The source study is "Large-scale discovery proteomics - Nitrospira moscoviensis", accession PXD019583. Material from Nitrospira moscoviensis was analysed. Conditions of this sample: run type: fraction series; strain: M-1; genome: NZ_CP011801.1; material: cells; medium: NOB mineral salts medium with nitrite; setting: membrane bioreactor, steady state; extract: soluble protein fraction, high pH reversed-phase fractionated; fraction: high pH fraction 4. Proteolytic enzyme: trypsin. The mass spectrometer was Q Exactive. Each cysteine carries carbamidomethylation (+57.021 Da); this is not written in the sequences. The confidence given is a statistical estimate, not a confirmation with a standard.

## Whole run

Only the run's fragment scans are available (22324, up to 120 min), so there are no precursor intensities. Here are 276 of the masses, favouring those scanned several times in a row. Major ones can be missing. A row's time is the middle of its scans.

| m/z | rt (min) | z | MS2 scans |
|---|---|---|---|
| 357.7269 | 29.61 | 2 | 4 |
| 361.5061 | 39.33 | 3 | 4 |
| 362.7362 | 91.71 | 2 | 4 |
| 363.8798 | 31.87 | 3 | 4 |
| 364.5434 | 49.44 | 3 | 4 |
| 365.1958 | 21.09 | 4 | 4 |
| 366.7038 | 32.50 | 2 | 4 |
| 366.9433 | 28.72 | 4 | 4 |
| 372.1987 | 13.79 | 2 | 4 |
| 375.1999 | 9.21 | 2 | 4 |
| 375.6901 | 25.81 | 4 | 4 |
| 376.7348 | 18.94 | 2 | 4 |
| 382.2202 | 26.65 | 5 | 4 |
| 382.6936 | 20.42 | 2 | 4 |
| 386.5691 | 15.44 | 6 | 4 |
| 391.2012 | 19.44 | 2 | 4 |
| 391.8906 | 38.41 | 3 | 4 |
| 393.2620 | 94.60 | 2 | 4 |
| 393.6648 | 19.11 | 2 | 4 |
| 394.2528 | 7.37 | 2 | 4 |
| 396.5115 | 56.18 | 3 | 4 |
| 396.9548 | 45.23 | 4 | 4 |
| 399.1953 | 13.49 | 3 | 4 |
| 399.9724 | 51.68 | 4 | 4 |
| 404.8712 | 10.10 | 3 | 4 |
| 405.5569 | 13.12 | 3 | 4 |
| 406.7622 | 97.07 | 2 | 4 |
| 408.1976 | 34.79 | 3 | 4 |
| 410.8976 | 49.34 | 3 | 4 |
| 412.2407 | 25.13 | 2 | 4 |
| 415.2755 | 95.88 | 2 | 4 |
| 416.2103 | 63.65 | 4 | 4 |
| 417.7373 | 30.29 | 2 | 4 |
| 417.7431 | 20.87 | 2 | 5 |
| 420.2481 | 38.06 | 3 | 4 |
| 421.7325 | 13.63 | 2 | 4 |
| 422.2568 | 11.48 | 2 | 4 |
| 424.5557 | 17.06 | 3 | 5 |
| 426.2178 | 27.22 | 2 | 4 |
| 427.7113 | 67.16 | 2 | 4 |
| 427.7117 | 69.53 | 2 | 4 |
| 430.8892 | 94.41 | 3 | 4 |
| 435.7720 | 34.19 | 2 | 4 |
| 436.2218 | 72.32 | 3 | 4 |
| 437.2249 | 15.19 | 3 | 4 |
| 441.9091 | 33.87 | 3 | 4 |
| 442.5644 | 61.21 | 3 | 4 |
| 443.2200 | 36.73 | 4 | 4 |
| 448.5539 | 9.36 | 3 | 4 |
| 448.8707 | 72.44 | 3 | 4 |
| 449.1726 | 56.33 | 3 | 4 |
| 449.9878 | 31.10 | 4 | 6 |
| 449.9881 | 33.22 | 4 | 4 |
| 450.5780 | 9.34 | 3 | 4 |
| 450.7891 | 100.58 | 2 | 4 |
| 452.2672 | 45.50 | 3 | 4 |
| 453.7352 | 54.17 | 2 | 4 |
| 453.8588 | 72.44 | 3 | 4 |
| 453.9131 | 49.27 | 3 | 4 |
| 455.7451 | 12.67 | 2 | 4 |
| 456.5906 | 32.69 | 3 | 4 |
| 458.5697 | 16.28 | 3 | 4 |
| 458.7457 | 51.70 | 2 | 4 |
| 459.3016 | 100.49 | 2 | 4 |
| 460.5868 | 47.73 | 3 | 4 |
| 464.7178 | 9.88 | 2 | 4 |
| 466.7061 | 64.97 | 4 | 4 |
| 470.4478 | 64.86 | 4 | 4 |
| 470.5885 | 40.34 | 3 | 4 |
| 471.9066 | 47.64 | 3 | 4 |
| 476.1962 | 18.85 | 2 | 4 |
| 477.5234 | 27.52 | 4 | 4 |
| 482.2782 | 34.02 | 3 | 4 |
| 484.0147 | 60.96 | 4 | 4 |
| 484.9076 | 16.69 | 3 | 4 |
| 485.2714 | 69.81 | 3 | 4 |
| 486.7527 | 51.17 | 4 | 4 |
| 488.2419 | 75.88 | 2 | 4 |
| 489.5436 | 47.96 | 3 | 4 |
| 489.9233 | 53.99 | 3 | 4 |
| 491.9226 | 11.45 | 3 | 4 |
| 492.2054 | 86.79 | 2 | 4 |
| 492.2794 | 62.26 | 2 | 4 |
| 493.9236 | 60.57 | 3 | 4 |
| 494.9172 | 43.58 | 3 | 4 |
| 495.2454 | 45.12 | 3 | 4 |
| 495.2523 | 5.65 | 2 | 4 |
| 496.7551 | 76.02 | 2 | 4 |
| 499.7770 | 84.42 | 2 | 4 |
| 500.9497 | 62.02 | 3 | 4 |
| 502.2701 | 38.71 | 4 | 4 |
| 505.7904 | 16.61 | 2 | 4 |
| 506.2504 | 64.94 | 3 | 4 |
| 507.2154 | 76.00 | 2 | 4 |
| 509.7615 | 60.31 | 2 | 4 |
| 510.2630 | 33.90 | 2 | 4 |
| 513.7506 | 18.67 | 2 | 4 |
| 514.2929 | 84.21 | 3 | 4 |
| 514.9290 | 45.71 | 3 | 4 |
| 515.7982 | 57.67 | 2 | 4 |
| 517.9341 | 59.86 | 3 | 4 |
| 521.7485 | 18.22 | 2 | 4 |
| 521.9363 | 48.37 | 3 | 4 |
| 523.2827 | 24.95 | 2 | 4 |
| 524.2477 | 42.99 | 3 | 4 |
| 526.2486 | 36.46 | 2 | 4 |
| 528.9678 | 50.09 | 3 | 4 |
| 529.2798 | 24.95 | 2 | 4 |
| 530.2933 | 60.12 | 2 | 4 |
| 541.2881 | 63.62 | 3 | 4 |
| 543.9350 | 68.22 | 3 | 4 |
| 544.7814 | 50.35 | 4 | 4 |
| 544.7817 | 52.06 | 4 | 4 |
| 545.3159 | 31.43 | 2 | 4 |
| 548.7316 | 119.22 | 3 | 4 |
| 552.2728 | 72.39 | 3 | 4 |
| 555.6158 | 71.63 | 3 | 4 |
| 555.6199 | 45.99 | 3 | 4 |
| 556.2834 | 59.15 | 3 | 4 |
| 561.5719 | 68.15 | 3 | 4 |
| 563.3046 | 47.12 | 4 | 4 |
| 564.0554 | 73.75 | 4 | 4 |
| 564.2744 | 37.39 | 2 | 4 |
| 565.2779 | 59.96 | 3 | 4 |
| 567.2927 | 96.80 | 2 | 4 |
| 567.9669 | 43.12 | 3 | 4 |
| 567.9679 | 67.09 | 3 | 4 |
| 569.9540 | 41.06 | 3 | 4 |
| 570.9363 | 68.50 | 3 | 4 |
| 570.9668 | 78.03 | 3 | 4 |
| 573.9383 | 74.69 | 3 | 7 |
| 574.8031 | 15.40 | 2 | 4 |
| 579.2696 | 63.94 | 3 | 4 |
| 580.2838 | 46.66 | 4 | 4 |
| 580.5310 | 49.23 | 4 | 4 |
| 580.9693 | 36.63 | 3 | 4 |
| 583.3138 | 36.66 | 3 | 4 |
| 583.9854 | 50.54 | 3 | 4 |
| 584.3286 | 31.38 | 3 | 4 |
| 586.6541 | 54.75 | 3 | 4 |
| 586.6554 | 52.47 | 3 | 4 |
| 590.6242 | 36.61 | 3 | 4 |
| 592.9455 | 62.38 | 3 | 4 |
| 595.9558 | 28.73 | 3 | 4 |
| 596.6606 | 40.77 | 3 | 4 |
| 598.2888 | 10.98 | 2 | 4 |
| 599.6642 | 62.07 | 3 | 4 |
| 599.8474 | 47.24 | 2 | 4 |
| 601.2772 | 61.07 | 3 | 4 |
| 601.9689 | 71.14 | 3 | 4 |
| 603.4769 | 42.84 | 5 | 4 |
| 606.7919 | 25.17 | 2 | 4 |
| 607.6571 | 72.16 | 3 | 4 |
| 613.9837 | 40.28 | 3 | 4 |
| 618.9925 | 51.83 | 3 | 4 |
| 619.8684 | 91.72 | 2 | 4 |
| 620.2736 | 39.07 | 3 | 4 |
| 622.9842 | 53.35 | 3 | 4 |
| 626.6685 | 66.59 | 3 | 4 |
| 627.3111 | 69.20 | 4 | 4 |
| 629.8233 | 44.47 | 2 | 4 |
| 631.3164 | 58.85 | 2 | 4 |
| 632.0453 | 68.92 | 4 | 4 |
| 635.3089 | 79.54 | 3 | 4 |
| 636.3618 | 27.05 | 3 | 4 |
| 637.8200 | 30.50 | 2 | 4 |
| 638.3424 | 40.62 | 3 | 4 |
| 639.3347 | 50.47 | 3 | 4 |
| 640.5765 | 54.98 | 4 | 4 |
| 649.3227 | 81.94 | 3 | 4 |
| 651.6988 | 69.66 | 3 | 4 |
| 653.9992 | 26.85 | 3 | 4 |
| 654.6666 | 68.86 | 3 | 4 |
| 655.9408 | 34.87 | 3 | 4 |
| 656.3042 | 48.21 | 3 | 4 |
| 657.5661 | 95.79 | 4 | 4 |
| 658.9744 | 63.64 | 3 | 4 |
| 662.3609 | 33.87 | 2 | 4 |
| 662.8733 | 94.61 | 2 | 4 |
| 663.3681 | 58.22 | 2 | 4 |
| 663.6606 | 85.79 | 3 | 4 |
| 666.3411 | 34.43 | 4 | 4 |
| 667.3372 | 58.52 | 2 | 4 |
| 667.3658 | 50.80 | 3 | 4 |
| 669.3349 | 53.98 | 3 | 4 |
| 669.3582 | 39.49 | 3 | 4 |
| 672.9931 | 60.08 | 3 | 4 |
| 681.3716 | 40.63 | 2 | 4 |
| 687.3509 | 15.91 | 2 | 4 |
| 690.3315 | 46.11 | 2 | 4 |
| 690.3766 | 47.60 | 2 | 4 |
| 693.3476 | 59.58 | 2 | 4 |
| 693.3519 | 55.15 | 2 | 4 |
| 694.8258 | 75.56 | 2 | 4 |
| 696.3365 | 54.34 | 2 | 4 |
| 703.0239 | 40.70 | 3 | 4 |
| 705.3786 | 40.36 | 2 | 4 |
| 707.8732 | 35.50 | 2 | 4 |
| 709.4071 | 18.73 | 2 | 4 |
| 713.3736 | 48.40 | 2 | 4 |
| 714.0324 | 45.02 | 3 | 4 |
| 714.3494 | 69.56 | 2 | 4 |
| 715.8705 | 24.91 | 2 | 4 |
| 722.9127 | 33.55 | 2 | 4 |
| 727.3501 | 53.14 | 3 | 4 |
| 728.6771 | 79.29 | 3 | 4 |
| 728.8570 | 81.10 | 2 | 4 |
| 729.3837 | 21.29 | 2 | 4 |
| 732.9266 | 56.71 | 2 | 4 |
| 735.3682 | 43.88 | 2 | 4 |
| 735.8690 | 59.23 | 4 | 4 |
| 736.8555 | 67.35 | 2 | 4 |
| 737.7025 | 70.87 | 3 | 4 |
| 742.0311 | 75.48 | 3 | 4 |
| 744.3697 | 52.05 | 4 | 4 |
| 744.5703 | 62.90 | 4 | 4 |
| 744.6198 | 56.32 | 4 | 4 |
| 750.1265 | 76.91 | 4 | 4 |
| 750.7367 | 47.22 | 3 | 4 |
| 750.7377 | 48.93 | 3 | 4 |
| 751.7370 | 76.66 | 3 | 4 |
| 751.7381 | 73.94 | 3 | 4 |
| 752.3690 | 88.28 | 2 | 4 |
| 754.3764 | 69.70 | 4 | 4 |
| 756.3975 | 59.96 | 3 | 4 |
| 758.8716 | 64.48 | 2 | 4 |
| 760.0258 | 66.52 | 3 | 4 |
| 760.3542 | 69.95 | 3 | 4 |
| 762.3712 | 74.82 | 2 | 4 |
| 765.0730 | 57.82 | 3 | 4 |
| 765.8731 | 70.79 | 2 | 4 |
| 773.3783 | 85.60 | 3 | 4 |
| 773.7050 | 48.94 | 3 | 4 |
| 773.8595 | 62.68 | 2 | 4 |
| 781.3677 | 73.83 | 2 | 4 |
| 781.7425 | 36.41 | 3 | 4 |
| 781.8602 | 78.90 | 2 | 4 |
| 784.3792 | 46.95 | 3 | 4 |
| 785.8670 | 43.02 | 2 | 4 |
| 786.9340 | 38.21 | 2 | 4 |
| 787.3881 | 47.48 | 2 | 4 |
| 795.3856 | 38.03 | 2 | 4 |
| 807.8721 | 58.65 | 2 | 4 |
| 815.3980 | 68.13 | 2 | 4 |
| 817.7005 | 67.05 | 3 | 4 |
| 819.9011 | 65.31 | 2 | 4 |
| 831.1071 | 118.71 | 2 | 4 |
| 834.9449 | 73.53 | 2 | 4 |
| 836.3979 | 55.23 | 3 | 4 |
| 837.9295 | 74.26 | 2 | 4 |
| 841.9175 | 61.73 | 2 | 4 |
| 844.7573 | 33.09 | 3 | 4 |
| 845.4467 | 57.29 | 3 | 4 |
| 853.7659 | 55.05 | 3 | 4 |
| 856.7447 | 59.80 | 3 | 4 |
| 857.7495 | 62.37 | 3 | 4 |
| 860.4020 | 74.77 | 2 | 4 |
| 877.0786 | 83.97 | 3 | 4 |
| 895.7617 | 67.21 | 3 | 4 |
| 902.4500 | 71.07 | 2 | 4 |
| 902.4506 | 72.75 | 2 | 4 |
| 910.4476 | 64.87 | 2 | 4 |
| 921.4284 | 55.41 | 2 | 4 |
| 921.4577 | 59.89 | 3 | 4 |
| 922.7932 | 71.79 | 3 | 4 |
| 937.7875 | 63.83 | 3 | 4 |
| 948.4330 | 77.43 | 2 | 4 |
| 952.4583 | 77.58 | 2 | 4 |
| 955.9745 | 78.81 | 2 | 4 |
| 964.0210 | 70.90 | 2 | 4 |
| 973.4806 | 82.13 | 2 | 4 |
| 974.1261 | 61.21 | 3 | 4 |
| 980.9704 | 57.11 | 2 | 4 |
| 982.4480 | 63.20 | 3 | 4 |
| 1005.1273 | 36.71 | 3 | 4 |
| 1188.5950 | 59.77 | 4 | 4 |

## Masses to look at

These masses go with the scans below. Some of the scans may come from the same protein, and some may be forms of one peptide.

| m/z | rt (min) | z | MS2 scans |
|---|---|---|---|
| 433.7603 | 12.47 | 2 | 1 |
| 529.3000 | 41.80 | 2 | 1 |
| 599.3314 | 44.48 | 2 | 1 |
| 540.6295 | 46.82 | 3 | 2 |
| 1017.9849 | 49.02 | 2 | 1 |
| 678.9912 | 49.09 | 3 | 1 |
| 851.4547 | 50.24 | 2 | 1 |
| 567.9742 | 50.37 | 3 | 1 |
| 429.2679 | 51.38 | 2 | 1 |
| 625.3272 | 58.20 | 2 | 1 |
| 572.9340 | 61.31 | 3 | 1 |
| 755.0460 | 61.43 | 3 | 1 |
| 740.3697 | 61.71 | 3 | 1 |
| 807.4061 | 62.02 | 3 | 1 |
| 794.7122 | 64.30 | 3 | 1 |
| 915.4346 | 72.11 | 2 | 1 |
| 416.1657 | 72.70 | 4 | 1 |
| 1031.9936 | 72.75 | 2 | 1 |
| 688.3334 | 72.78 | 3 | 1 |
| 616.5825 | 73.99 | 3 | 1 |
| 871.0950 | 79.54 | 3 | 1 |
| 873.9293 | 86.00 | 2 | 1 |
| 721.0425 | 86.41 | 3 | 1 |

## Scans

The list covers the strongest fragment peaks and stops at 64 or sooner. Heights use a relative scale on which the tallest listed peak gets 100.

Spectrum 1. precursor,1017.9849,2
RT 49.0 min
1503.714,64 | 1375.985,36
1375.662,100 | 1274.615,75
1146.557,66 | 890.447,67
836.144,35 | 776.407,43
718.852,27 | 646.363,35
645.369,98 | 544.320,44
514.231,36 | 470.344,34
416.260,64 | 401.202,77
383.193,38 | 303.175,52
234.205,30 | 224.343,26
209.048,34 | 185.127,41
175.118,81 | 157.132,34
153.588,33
Likeliest peptide: AIDTMQTQQQNMTQLQR 99%
From: Uncharacterized protein (NITMOv2_2498, A0A0K2GD89)
Peak annotations:
157.132  a(2)+
175.118  y(1)+
185.127  b(2)+
303.175  y(2)+
383.193  b(4)-H2O+
401.202  b(4)+
416.260  y(3)+
514.231  b(5)-H2O+
544.320  y(4)+
645.369  y(5)+
776.407  y(6)+
890.447  y(7)+
1146.557  y(9)+
1274.615  y(10)+
1375.662  y(11)+
1503.714  y(12)+

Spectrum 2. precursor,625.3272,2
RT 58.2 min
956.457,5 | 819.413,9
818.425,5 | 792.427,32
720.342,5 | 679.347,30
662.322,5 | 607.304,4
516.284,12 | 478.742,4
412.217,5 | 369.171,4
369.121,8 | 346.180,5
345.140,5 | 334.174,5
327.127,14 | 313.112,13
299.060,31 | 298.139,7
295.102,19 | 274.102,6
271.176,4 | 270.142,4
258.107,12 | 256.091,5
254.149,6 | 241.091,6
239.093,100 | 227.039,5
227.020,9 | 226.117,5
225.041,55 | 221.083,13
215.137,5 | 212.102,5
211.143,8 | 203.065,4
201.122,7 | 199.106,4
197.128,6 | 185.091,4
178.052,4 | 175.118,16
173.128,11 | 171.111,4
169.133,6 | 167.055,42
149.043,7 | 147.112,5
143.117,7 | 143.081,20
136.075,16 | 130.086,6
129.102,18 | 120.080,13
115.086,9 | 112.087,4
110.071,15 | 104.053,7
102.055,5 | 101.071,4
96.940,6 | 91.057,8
Likeliest peptide: AADSILYGLNGR 99%
From: Uncharacterized protein (NITMOv2_3176, A0A0K2GF38)
Peak annotations:
112.087  imm(R-NH3)
115.086  a(2)+
136.075  imm(Y)
143.081  b(2)+
175.118  y(1)+
256.091  int(ADS-H2O)
258.107  b(3)+
274.102  int(ADS)
327.127  b(4)-H2O+
334.174  int(LYG)
345.140  b(4)+
346.180  y(3)+
516.284  y(5)+
662.322  y(6)-NH3+
679.347  y(6)+
792.427  y(7)+

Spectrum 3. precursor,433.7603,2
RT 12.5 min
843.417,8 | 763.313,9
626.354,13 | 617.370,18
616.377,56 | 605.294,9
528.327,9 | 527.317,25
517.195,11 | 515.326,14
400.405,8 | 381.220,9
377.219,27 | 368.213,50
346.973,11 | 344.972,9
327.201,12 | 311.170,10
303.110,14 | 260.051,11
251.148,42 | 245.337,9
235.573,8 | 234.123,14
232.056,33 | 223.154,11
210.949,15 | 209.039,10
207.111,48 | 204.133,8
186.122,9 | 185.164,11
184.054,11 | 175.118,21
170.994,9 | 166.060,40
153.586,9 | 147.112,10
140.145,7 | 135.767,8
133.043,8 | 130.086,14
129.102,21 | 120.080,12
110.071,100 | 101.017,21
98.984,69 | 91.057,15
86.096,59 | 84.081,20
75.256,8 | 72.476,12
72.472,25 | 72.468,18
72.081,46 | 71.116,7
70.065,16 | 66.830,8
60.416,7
Likeliest peptide: IHTVQIR 95%
From: Uncharacterized protein (NITMOv2_2498, A0A0K2GD89)
Peak annotations:
72.081  imm(V)
86.096  imm(L/I)
110.071  imm(H)
175.118  y(1)+
223.154  a(2)+
251.148  b(2)+
368.213  y(6)-H2O++
377.219  y(6)++
515.326  y(4)+
616.377  y(5)+

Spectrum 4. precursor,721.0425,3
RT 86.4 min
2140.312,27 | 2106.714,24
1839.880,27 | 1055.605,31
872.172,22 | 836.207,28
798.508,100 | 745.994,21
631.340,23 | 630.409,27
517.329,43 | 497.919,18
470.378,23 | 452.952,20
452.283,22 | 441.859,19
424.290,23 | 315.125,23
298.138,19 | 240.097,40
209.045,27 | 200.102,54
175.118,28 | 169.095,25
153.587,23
Likeliest peptide: AQDYSEAQLVEQPAIGLLSK selected as M+1 90%
From: Type I restriction enzyme endonuclease subunit (NITMOv2_1464, A0A0K2GA96)
Peak annotations:
200.102  b(2)+
315.125  b(3)+
452.283  int(PAIGL)
517.329  y(5)+
630.409  y(6)+
798.508  y(8)+
1055.605  y(10)+

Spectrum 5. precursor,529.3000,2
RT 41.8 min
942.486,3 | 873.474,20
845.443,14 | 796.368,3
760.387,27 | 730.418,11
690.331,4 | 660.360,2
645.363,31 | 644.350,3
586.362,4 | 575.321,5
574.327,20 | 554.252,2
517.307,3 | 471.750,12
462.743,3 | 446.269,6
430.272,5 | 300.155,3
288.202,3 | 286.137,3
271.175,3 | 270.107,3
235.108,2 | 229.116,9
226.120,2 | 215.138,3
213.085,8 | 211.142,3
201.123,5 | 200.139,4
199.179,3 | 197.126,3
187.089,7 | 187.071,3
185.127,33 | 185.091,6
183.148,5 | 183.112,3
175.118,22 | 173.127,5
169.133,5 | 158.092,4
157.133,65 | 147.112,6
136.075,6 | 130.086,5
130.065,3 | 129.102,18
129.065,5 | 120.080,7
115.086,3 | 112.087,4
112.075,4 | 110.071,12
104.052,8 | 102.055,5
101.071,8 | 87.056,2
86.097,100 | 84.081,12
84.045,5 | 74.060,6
Likeliest peptide: AILDAGAGTIR 99%
From: Phosphoenolpyruvate synthase (ppsA, A0A0K2G7D9)
Peak annotations:
74.060  imm(T)
86.097  imm(L/I)
101.071  int(AG-CO)
112.087  imm(R-NH3)
129.065  int(AG)
157.133  a(2)+
158.092  y(1)-NH3+
175.118  y(1)+
185.127  b(2)+
187.071  int(DA)
197.126  int(TI-H2O)
201.123  int(LD-CO)
215.138  int(TI)
229.116  int(LD)
271.175  y(2)-NH3+
288.202  y(2)+
300.155  int(LDA)
446.269  y(4)+
517.307  y(5)+
574.327  y(6)+
645.363  y(7)+
760.387  y(8)+
873.474  y(9)+
Probable co-eluting peptide: LPDGSGVAALR [z=2] - b(2)+ 211.142, y(4)+ 430.272, y(6)+ 586.362, y(8)+ 730.418, y(9)+ 845.443

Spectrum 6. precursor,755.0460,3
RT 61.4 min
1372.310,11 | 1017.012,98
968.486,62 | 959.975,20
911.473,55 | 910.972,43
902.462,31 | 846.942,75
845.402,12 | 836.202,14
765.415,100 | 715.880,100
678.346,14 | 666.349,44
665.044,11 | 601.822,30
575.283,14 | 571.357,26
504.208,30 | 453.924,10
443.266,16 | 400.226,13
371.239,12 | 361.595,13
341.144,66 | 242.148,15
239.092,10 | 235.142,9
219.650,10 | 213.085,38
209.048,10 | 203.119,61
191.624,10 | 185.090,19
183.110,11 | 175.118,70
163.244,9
Likeliest peptide: VMPDQYVVETSETGRPVSIR 99%
From: Phosphoenolpyruvate synthase (ppsA, A0A0K2G7D9)
Peak annotations:
175.118  y(1)+
185.090  int(PD-CO)
203.119  a(2)+
213.085  int(PD)
341.144  int(PDQ)
443.266  y(8)++
504.208  int(PDQY)
571.357  y(5)+
601.822  y(11)++
666.349  y(12)++
678.346  y(18)+++
715.880  y(13)++
765.415  y(14)++
846.942  y(15)++
902.462  y(16)-NH3++
910.972  y(16)++
911.473  y(16)++ isotope
959.975  y(17)-NH3++
968.486  y(17)++
1017.012  y(18)++

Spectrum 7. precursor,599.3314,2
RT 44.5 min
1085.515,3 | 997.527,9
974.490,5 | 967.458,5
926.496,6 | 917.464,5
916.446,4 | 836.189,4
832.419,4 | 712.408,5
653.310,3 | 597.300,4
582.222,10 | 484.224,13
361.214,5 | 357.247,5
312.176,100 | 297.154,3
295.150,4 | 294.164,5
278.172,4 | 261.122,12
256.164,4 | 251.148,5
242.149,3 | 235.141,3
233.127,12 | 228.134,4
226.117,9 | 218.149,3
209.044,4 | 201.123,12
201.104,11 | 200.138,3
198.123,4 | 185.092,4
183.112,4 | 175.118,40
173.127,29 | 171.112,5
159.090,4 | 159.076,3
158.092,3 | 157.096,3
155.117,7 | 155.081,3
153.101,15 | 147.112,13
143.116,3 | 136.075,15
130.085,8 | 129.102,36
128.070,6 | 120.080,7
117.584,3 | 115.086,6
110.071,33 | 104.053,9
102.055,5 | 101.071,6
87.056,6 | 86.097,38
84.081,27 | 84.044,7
Likeliest peptide: SIADVTHLSVR 95%
From: UvrABC system protein A (uvrA, A0A0K2G7P1)
Peak annotations:
86.097  imm(L/I)
110.071  imm(H)
158.092  y(1)-NH3+
173.127  a(2)+
175.118  y(1)+
183.112  b(2)-H2O+
201.123  b(2)+
361.214  y(3)+
712.408  y(6)+
926.496  y(8)+
997.527  y(9)+

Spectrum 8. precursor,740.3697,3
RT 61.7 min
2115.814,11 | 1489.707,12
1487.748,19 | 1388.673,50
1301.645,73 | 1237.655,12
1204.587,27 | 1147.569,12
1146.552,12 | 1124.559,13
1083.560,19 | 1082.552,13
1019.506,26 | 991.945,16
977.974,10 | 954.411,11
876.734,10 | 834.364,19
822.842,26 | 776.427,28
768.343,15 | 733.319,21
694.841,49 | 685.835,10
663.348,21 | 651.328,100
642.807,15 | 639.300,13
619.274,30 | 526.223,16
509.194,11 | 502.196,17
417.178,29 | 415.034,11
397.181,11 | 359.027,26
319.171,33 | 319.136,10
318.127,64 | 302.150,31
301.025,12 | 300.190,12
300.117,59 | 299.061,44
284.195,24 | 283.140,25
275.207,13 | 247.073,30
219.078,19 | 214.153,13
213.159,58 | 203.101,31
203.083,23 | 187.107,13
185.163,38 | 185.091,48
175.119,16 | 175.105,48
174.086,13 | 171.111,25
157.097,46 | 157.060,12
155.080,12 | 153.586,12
Likeliest peptide: TTDMAVIVSPGQNEIEQMKK 99%
From: Type I restriction enzyme endonuclease subunit (NITMOv2_1464, A0A0K2GA96)
Peak annotations:
155.080  int(PG)
171.111  int(AV)
175.105  a(2)+
185.091  b(2)-H2O+
185.163  int(VI-CO)
187.107  int(VS)
203.083  int(MA)
203.101  b(2)+
213.159  int(VI)
219.078  int(DM-CO)
247.073  int(DM)
275.207  y(2)+
283.140  int(PGQ)
284.195  int(AVI)
300.117  b(3)-H2O+
300.190  int(IVS)
302.150  int(MAV)
318.127  b(3)+
397.181  int(PGQN)
417.178  int(DMAV)
502.196  b(5)-H2O+
526.223  int(PGQNE)
619.274  b(6)+
642.807  y(11)-NH3++
651.328  y(11)++
663.348  y(5)+
685.835  y(12)-H2O++
694.841  y(12)++
776.427  y(6)+
1019.506  y(8)+
1147.569  y(9)+
1204.587  y(10)+
1301.645  y(11)+
1388.673  y(12)+
1487.748  y(13)+

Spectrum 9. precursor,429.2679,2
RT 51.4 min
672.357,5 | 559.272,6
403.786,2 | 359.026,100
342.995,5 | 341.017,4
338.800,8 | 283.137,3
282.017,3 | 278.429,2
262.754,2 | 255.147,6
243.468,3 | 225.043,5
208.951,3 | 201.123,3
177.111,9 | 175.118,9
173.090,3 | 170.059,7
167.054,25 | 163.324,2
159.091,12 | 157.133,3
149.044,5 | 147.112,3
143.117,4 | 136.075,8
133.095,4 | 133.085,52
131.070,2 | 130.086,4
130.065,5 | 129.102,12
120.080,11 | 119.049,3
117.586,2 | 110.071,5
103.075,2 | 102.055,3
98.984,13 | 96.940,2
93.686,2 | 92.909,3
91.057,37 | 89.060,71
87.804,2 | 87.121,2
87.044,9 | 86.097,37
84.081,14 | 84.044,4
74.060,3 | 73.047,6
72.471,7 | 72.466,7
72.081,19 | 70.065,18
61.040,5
Likeliest peptide: no confident match

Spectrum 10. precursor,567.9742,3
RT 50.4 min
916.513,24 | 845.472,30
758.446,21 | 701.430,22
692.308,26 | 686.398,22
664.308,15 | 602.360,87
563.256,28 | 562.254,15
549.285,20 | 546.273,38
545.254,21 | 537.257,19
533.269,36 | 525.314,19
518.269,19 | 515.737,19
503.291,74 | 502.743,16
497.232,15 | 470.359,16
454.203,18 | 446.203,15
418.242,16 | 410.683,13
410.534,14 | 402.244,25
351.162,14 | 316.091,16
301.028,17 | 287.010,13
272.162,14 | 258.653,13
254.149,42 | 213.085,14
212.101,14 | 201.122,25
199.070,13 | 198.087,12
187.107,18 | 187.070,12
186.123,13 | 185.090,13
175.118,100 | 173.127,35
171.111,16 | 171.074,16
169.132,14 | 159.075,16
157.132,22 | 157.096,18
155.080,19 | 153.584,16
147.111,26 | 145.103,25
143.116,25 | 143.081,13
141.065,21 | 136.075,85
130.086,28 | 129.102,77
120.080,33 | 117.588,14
Likeliest peptide: LSAAQESVASGVVTVQR 99%
From: Uncharacterized protein (NITMOv2_2498, A0A0K2GD89)
Peak annotations:
173.127  a(2)+
175.118  y(1)+
201.122  b(2)+
254.149  b(3)-H2O+
272.162  b(3)+
402.244  y(3)+
503.291  y(4)+
602.360  y(5)+
701.430  y(6)+
758.446  y(7)+
845.472  y(8)+
916.513  y(9)+

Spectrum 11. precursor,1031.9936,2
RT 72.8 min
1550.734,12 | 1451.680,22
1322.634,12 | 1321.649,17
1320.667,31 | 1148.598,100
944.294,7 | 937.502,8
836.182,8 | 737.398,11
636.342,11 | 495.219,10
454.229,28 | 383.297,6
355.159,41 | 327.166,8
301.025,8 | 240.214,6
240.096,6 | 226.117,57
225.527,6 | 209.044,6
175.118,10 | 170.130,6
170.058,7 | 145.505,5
Likeliest peptide: GTPQEVMGDPNSLTGQYLR 90%
From: UvrABC system protein A (uvrA, A0A0K2G7P1)
Peak annotations:
175.118  y(1)+
226.117  int(PQ)
327.166  int(TPQ)
355.159  int(PQE)
454.229  int(PQEV)
495.219  b(5)-H2O+
636.342  y(5)+
737.398  y(6)+
937.502  y(8)+
1148.598  y(10)+
1320.667  y(12)+
1451.680  y(13)+
1550.734  y(14)+

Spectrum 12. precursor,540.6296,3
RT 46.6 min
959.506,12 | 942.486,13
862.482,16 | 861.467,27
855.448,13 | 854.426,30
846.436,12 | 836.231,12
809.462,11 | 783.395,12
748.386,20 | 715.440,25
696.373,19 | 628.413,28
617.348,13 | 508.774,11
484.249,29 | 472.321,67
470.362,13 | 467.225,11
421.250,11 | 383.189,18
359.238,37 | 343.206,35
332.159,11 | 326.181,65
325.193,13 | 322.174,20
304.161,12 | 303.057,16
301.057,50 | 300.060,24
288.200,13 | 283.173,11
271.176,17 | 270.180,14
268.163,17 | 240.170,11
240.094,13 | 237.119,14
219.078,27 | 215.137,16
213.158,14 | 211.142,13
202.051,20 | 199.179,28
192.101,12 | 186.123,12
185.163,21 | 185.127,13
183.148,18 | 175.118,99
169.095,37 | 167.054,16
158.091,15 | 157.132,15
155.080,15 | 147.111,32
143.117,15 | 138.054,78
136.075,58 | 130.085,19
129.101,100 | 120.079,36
Likeliest peptide: YTKPAVDESGVIAIR selected as M+1 99%
From: DNA mismatch repair protein MutS (mutS, A0A0K2GIR2)
Peak annotations:
136.075  imm(Y)
158.091  y(1)-NH3+
175.118  y(1)+
237.119  a(2)+
268.163  int(PAV)
270.180  int(GVI)
271.176  y(2)-NH3+
288.200  y(2)+
322.174  b(6)-NH3++
359.238  y(3)+
383.189  int(PAVD)
472.321  y(4)+
628.413  y(6)+
715.440  y(7)+
942.486  y(9)-NH3+
959.506  y(9)+

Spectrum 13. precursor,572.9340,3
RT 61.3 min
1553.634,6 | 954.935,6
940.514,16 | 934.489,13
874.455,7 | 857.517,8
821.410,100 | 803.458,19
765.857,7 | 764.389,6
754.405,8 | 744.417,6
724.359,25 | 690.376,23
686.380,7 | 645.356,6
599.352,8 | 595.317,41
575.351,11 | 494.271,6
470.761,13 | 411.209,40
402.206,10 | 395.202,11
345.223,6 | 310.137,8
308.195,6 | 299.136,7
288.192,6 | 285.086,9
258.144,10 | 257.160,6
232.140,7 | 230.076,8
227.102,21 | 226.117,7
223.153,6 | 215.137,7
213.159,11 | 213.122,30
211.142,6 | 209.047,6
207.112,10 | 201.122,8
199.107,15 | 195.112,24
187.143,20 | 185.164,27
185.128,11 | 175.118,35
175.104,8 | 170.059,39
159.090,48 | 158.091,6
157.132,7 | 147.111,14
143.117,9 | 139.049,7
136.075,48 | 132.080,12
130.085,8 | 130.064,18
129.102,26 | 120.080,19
Likeliest peptide: WDNETMHLDSVTIR 90%
From: DNA mismatch repair protein MutS (mutS, A0A0K2GIR2)
Peak annotations:
158.091  y(1)-NH3+
159.090  imm(W)
175.118  y(1)+
470.761  y(8)++
575.351  y(5)+
690.376  y(6)+
765.857  y(13)++
803.458  y(7)+
940.514  y(8)+

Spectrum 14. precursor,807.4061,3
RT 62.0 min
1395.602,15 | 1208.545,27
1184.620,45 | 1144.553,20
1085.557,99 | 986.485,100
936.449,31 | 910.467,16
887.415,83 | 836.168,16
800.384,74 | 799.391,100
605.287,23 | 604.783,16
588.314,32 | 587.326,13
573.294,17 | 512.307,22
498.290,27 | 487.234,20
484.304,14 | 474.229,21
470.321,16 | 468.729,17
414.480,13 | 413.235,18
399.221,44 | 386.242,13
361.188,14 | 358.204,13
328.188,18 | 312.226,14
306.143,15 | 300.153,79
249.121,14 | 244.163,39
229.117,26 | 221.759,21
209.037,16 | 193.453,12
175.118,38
Likeliest peptide: KGTVTDGWQAVEIVHPVESPDR 90%
From: Uncharacterized protein (NITMOv2_2498, A0A0K2GD89)
Peak annotations:
175.118  y(1)+
386.242  b(4)+
468.729  y(8)++
474.229  y(4)+
487.234  b(9)++
799.391  y(7)+
936.449  y(8)+

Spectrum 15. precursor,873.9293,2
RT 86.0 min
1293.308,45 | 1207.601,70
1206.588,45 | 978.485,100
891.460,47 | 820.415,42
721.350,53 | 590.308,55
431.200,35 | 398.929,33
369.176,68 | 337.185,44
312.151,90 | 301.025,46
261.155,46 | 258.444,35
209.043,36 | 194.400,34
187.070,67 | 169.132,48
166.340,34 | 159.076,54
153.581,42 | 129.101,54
Likeliest peptide: TGEGPVDISAVMTDLNK 99%
From: Type I restriction enzyme endonuclease subunit (NITMOv2_1464, A0A0K2GA96)
Peak annotations:
129.101  y(1)-H2O+
159.076  b(2)+
261.155  y(2)+
312.151  int(PVD)
369.176  int(GPVD)
590.308  y(5)+
721.350  y(6)+
820.415  y(7)+
891.460  y(8)+
978.485  y(9)+
1206.588  y(11)+

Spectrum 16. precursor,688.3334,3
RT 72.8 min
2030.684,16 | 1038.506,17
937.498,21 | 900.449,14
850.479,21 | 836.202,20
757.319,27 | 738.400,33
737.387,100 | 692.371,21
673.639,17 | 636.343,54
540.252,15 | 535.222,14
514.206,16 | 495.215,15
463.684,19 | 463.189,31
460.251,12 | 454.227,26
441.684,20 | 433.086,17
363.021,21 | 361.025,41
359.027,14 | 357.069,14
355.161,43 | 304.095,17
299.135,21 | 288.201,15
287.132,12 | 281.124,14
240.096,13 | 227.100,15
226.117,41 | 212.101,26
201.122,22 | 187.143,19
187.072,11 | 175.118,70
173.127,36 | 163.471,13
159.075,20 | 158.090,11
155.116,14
The same neutral mass as scan 11, at another charge and at about the same time. Recurring here: scan 11's y(1)+, y(5)+, y(6)+ and y(8)+.
Likeliest peptide: GTPQEVMGDPNSLTGQYLR 90%
From: UvrABC system protein A (uvrA, A0A0K2G7P1)
Peak annotations:
158.090  y(1)-NH3+
159.075  b(2)+
175.118  y(1)+
281.124  int(PNS-H2O)
287.132  int(TGQ)
288.201  y(2)+
299.135  int(PNS)
304.095  int(MGD)
355.161  int(PQE)
454.227  int(PQEV)
460.251  y(8)-H2O++
495.215  b(5)-H2O+
636.343  y(5)+
737.387  y(6)+
850.479  y(7)+
937.498  y(8)+

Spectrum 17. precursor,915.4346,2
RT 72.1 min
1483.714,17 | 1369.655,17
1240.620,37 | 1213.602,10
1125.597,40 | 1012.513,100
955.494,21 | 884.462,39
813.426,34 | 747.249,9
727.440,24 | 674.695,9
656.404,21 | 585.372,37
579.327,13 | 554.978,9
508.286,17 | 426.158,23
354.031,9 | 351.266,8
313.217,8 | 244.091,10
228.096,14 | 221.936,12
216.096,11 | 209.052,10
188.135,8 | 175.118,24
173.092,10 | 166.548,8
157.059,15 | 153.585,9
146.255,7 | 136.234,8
Likeliest peptide: SSATNEDLGAASFAGLYR 99%
From: Phosphoenolpyruvate synthase (ppsA, A0A0K2G7D9)
Peak annotations:
157.059  b(2)-H2O+
173.092  int(AT)
175.118  y(1)+
216.096  int(TN)
228.096  b(3)-H2O+
244.091  int(NE)
508.286  y(4)+
579.327  y(5)+
813.426  y(7)+
884.462  y(8)+
955.494  y(9)+
1012.513  y(10)+
1125.597  y(11)+
1240.620  y(12)+
1369.655  y(13)+
1483.714  y(14)+

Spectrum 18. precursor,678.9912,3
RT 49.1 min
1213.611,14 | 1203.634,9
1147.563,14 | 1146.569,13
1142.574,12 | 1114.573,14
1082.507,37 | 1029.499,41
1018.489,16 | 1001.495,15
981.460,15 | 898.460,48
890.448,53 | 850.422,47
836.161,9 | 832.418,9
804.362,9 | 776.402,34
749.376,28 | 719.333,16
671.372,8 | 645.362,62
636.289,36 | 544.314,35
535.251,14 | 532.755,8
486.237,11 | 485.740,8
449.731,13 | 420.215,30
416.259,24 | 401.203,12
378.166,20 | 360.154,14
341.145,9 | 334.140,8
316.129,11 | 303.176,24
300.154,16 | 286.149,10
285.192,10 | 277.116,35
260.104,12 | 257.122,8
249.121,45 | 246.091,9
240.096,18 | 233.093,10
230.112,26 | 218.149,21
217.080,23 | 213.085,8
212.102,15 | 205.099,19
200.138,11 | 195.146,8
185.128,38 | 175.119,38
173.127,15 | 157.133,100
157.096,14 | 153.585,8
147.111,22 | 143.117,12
The same neutral mass as scan 1, at another charge and at about the same time. The peaks in common include that scan's y(1)+, y(2)+, y(3)+, y(4)+, y(5)+, y(6)+, y(7)+ and y(9)+.
Likeliest peptide: AIDTMQTQQQNMTQLQR 99%
From: Uncharacterized protein (NITMOv2_2498, A0A0K2GD89)
Peak annotations:
157.133  a(2)+
175.119  y(1)+
185.128  b(2)+
286.149  y(2)-NH3+
300.154  b(3)+
303.176  y(2)+
401.203  b(4)+
416.259  y(3)+
544.314  y(4)+
645.362  y(5)+
776.402  y(6)+
890.448  y(7)+
1001.495  y(8)-NH3+
1146.569  y(9)+
1147.563  y(9)+ isotope
Probable co-eluting peptide: FETMTLTDSTGR [z=2] - b(2)+ 277.116, b(3)+ 378.166, y(4)+ 420.215, y(6)+ 636.289, y(7)+ 749.376, y(8)+ 850.422, y(9)+ 981.460, y(10)+ 1082.507

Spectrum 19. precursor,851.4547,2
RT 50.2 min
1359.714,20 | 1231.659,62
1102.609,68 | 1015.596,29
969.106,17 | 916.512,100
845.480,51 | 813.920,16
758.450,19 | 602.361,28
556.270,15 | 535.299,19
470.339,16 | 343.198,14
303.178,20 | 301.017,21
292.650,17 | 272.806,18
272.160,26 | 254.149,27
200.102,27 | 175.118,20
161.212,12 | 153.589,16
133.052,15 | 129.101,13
Same neutral mass as scan 10, in a different charge state and at about the same time. Shared peaks include scan 10's b(3)+, y(1)+, y(5)+, y(7)+, y(8)+ and y(9)+.
Likeliest peptide: LSAAQESVASGVVTVQR 99%
From: Uncharacterized protein (NITMOv2_2498, A0A0K2GD89)
Peak annotations:
175.118  y(1)+
200.102  int(AQ)
254.149  b(3)-H2O+
272.160  b(3)+
303.178  y(2)+
343.198  b(4)+
602.361  y(5)+
758.450  y(7)+
845.480  y(8)+
916.512  y(9)+
1015.596  y(10)+
1102.609  y(11)+
1231.659  y(12)+
1359.714  y(13)+

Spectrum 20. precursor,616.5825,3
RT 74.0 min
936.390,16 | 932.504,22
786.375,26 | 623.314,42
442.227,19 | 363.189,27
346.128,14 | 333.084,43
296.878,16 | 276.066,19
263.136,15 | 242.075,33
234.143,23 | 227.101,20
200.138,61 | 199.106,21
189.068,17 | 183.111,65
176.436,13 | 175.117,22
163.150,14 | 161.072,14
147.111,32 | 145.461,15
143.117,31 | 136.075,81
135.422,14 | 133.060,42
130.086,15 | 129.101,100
Likeliest peptide: DCGMVAMFTHYGDESK 90%
From: Glycosyltransferase RgtA/B/C/D-like domain-containing protein (NITMOv2_3375, A0A0K2GGM0)
Peak annotations:
129.101  y(1)-H2O+
130.086  y(1)-NH3+
136.075  imm(Y)
147.111  y(1)+
234.143  y(2)+
276.066  b(2)+
333.084  b(3)+
363.189  y(3)+
936.390  y(8)+

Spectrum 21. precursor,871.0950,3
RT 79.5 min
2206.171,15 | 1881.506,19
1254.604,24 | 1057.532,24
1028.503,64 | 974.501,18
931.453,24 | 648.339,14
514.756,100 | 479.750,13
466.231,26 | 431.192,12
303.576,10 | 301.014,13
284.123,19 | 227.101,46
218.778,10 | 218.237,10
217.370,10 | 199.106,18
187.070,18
Likeliest peptide: no reliable match

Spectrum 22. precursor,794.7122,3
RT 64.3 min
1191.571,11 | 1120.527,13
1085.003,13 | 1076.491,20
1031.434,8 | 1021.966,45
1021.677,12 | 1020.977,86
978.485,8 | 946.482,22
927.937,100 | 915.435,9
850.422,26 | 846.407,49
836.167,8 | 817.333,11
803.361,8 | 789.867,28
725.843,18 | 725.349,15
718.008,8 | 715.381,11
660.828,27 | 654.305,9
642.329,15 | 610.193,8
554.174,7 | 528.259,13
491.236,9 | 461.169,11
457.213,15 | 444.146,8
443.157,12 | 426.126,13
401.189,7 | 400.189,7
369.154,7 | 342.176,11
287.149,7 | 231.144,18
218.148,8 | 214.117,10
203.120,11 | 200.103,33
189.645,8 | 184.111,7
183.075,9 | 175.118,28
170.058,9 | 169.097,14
Likeliest peptide: AAAQWYLEEGREQPVYCGVR 99%
From: Glycosyltransferase RgtA/B/C/D-like domain-containing protein (NITMOv2_3375, A0A0K2GGM0)
Peak annotations:
175.118  y(1)+
200.103  int(AQ)
214.117  b(3)+
342.176  b(4)+
491.236  y(4)+
528.259  b(5)+
654.305  y(5)+
660.828  y(11)++
725.349  y(12)++
789.867  y(13)++
846.407  y(14)++
850.422  y(7)+
915.435  b(8)-H2O+
927.937  y(15)++
978.485  y(8)+
1020.977  y(16)++
1076.491  y(17)-NH3++
1085.003  y(17)++
1120.527  y(18)++
1191.571  p++

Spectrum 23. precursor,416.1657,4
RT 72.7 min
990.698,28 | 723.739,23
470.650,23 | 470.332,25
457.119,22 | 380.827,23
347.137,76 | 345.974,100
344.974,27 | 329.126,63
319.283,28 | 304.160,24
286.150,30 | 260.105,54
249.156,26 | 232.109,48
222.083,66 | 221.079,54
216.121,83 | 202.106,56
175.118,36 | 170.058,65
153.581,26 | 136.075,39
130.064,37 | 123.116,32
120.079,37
Likeliest peptide: none found

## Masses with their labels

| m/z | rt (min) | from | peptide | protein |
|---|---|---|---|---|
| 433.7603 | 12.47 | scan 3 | IHTVQIR | Uncharacterized protein (A0A0K2GD89) |
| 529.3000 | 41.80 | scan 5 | AILDAGAGTIR | ppsA |
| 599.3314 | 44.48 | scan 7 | SIADVTHLSVR | uvrA |
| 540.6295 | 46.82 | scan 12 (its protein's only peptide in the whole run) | YTKPAVDESGVIAIR selected as M+1 | mutS (rests on one peptide) |
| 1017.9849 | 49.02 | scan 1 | AIDTMQTQQQNMTQLQR | Uncharacterized protein (A0A0K2GD89) |
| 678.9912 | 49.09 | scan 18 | AIDTMQTQQQNMTQLQR | Uncharacterized protein (A0A0K2GD89) |
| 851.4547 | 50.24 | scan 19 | LSAAQESVASGVVTVQR | Uncharacterized protein (A0A0K2GD89) |
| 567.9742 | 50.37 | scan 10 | LSAAQESVASGVVTVQR | Uncharacterized protein (A0A0K2GD89) |
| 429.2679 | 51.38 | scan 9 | no label | - |
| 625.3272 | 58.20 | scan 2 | AADSILYGLNGR | Uncharacterized protein (A0A0K2GF38) |
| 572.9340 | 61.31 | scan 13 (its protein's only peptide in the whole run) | WDNETMHLDSVTIR | mutS (rests on one peptide) |
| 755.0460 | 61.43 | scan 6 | VMPDQYVVETSETGRPVSIR | ppsA |
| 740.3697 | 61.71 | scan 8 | TTDMAVIVSPGQNEIEQMKK | Type I restriction enzyme endonuclease subunit (A0A0K2GA96) |
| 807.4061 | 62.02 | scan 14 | KGTVTDGWQAVEIVHPVESPDR | Uncharacterized protein (A0A0K2GD89) |
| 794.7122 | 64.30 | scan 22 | AAAQWYLEEGREQPVYCGVR | Glycosyltransferase RgtA/B/C/D-like domain-containing protein (A0A0K2GGM0) |
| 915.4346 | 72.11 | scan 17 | SSATNEDLGAASFAGLYR | ppsA |
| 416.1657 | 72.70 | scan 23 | no label | - |
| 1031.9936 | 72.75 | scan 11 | GTPQEVMGDPNSLTGQYLR | uvrA |
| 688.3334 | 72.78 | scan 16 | GTPQEVMGDPNSLTGQYLR | uvrA |
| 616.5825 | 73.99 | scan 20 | DCGMVAMFTHYGDESK | Glycosyltransferase RgtA/B/C/D-like domain-containing protein (A0A0K2GGM0) |
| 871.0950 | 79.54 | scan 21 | no label | - |
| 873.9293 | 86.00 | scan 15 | TGEGPVDISAVMTDLNK | Type I restriction enzyme endonuclease subunit (A0A0K2GA96) |
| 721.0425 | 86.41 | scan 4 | AQDYSEAQLVEQPAIGLLSK selected as M+1 | Type I restriction enzyme endonuclease subunit (A0A0K2GA96) |

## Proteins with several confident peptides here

- Scans 1, 3, 10, 14, 18 and 19: 4 peptides of Uncharacterized protein (NITMOv2_2498, A0A0K2GD89). These scans cover residues 68-74, 219-235, 240-256 and 389-410 of its 430 residues.
- Scans 4, 8 and 15: 3 peptides of Type I restriction enzyme endonuclease subunit (NITMOv2_1464, A0A0K2GA96). These scans cover residues 2-21, 596-615 and 824-840 of its 1060 residues.
- Scans 5, 6 and 17: 3 peptides of Phosphoenolpyruvate synthase (ppsA, A0A0K2G7D9). These scans cover residues 114-131, 219-238 and 859-869 of its 876 residues.
- Scans 7, 11 and 16: 2 peptides of UvrABC system protein A (uvrA, A0A0K2G7P1). These scans cover residues 324-334 and 472-490 of its 836 residues.
- Scans 12 and 13: 2 peptides of DNA mismatch repair protein MutS (mutS, A0A0K2GIR2). These scans cover residues 271-284 and 585-599 of its 884 residues.
- Scans 20 and 22: 2 peptides of Glycosyltransferase RgtA/B/C/D-like domain-containing protein (NITMOv2_3375, A0A0K2GGM0). These scans cover residues 395-430 of its 550 residues.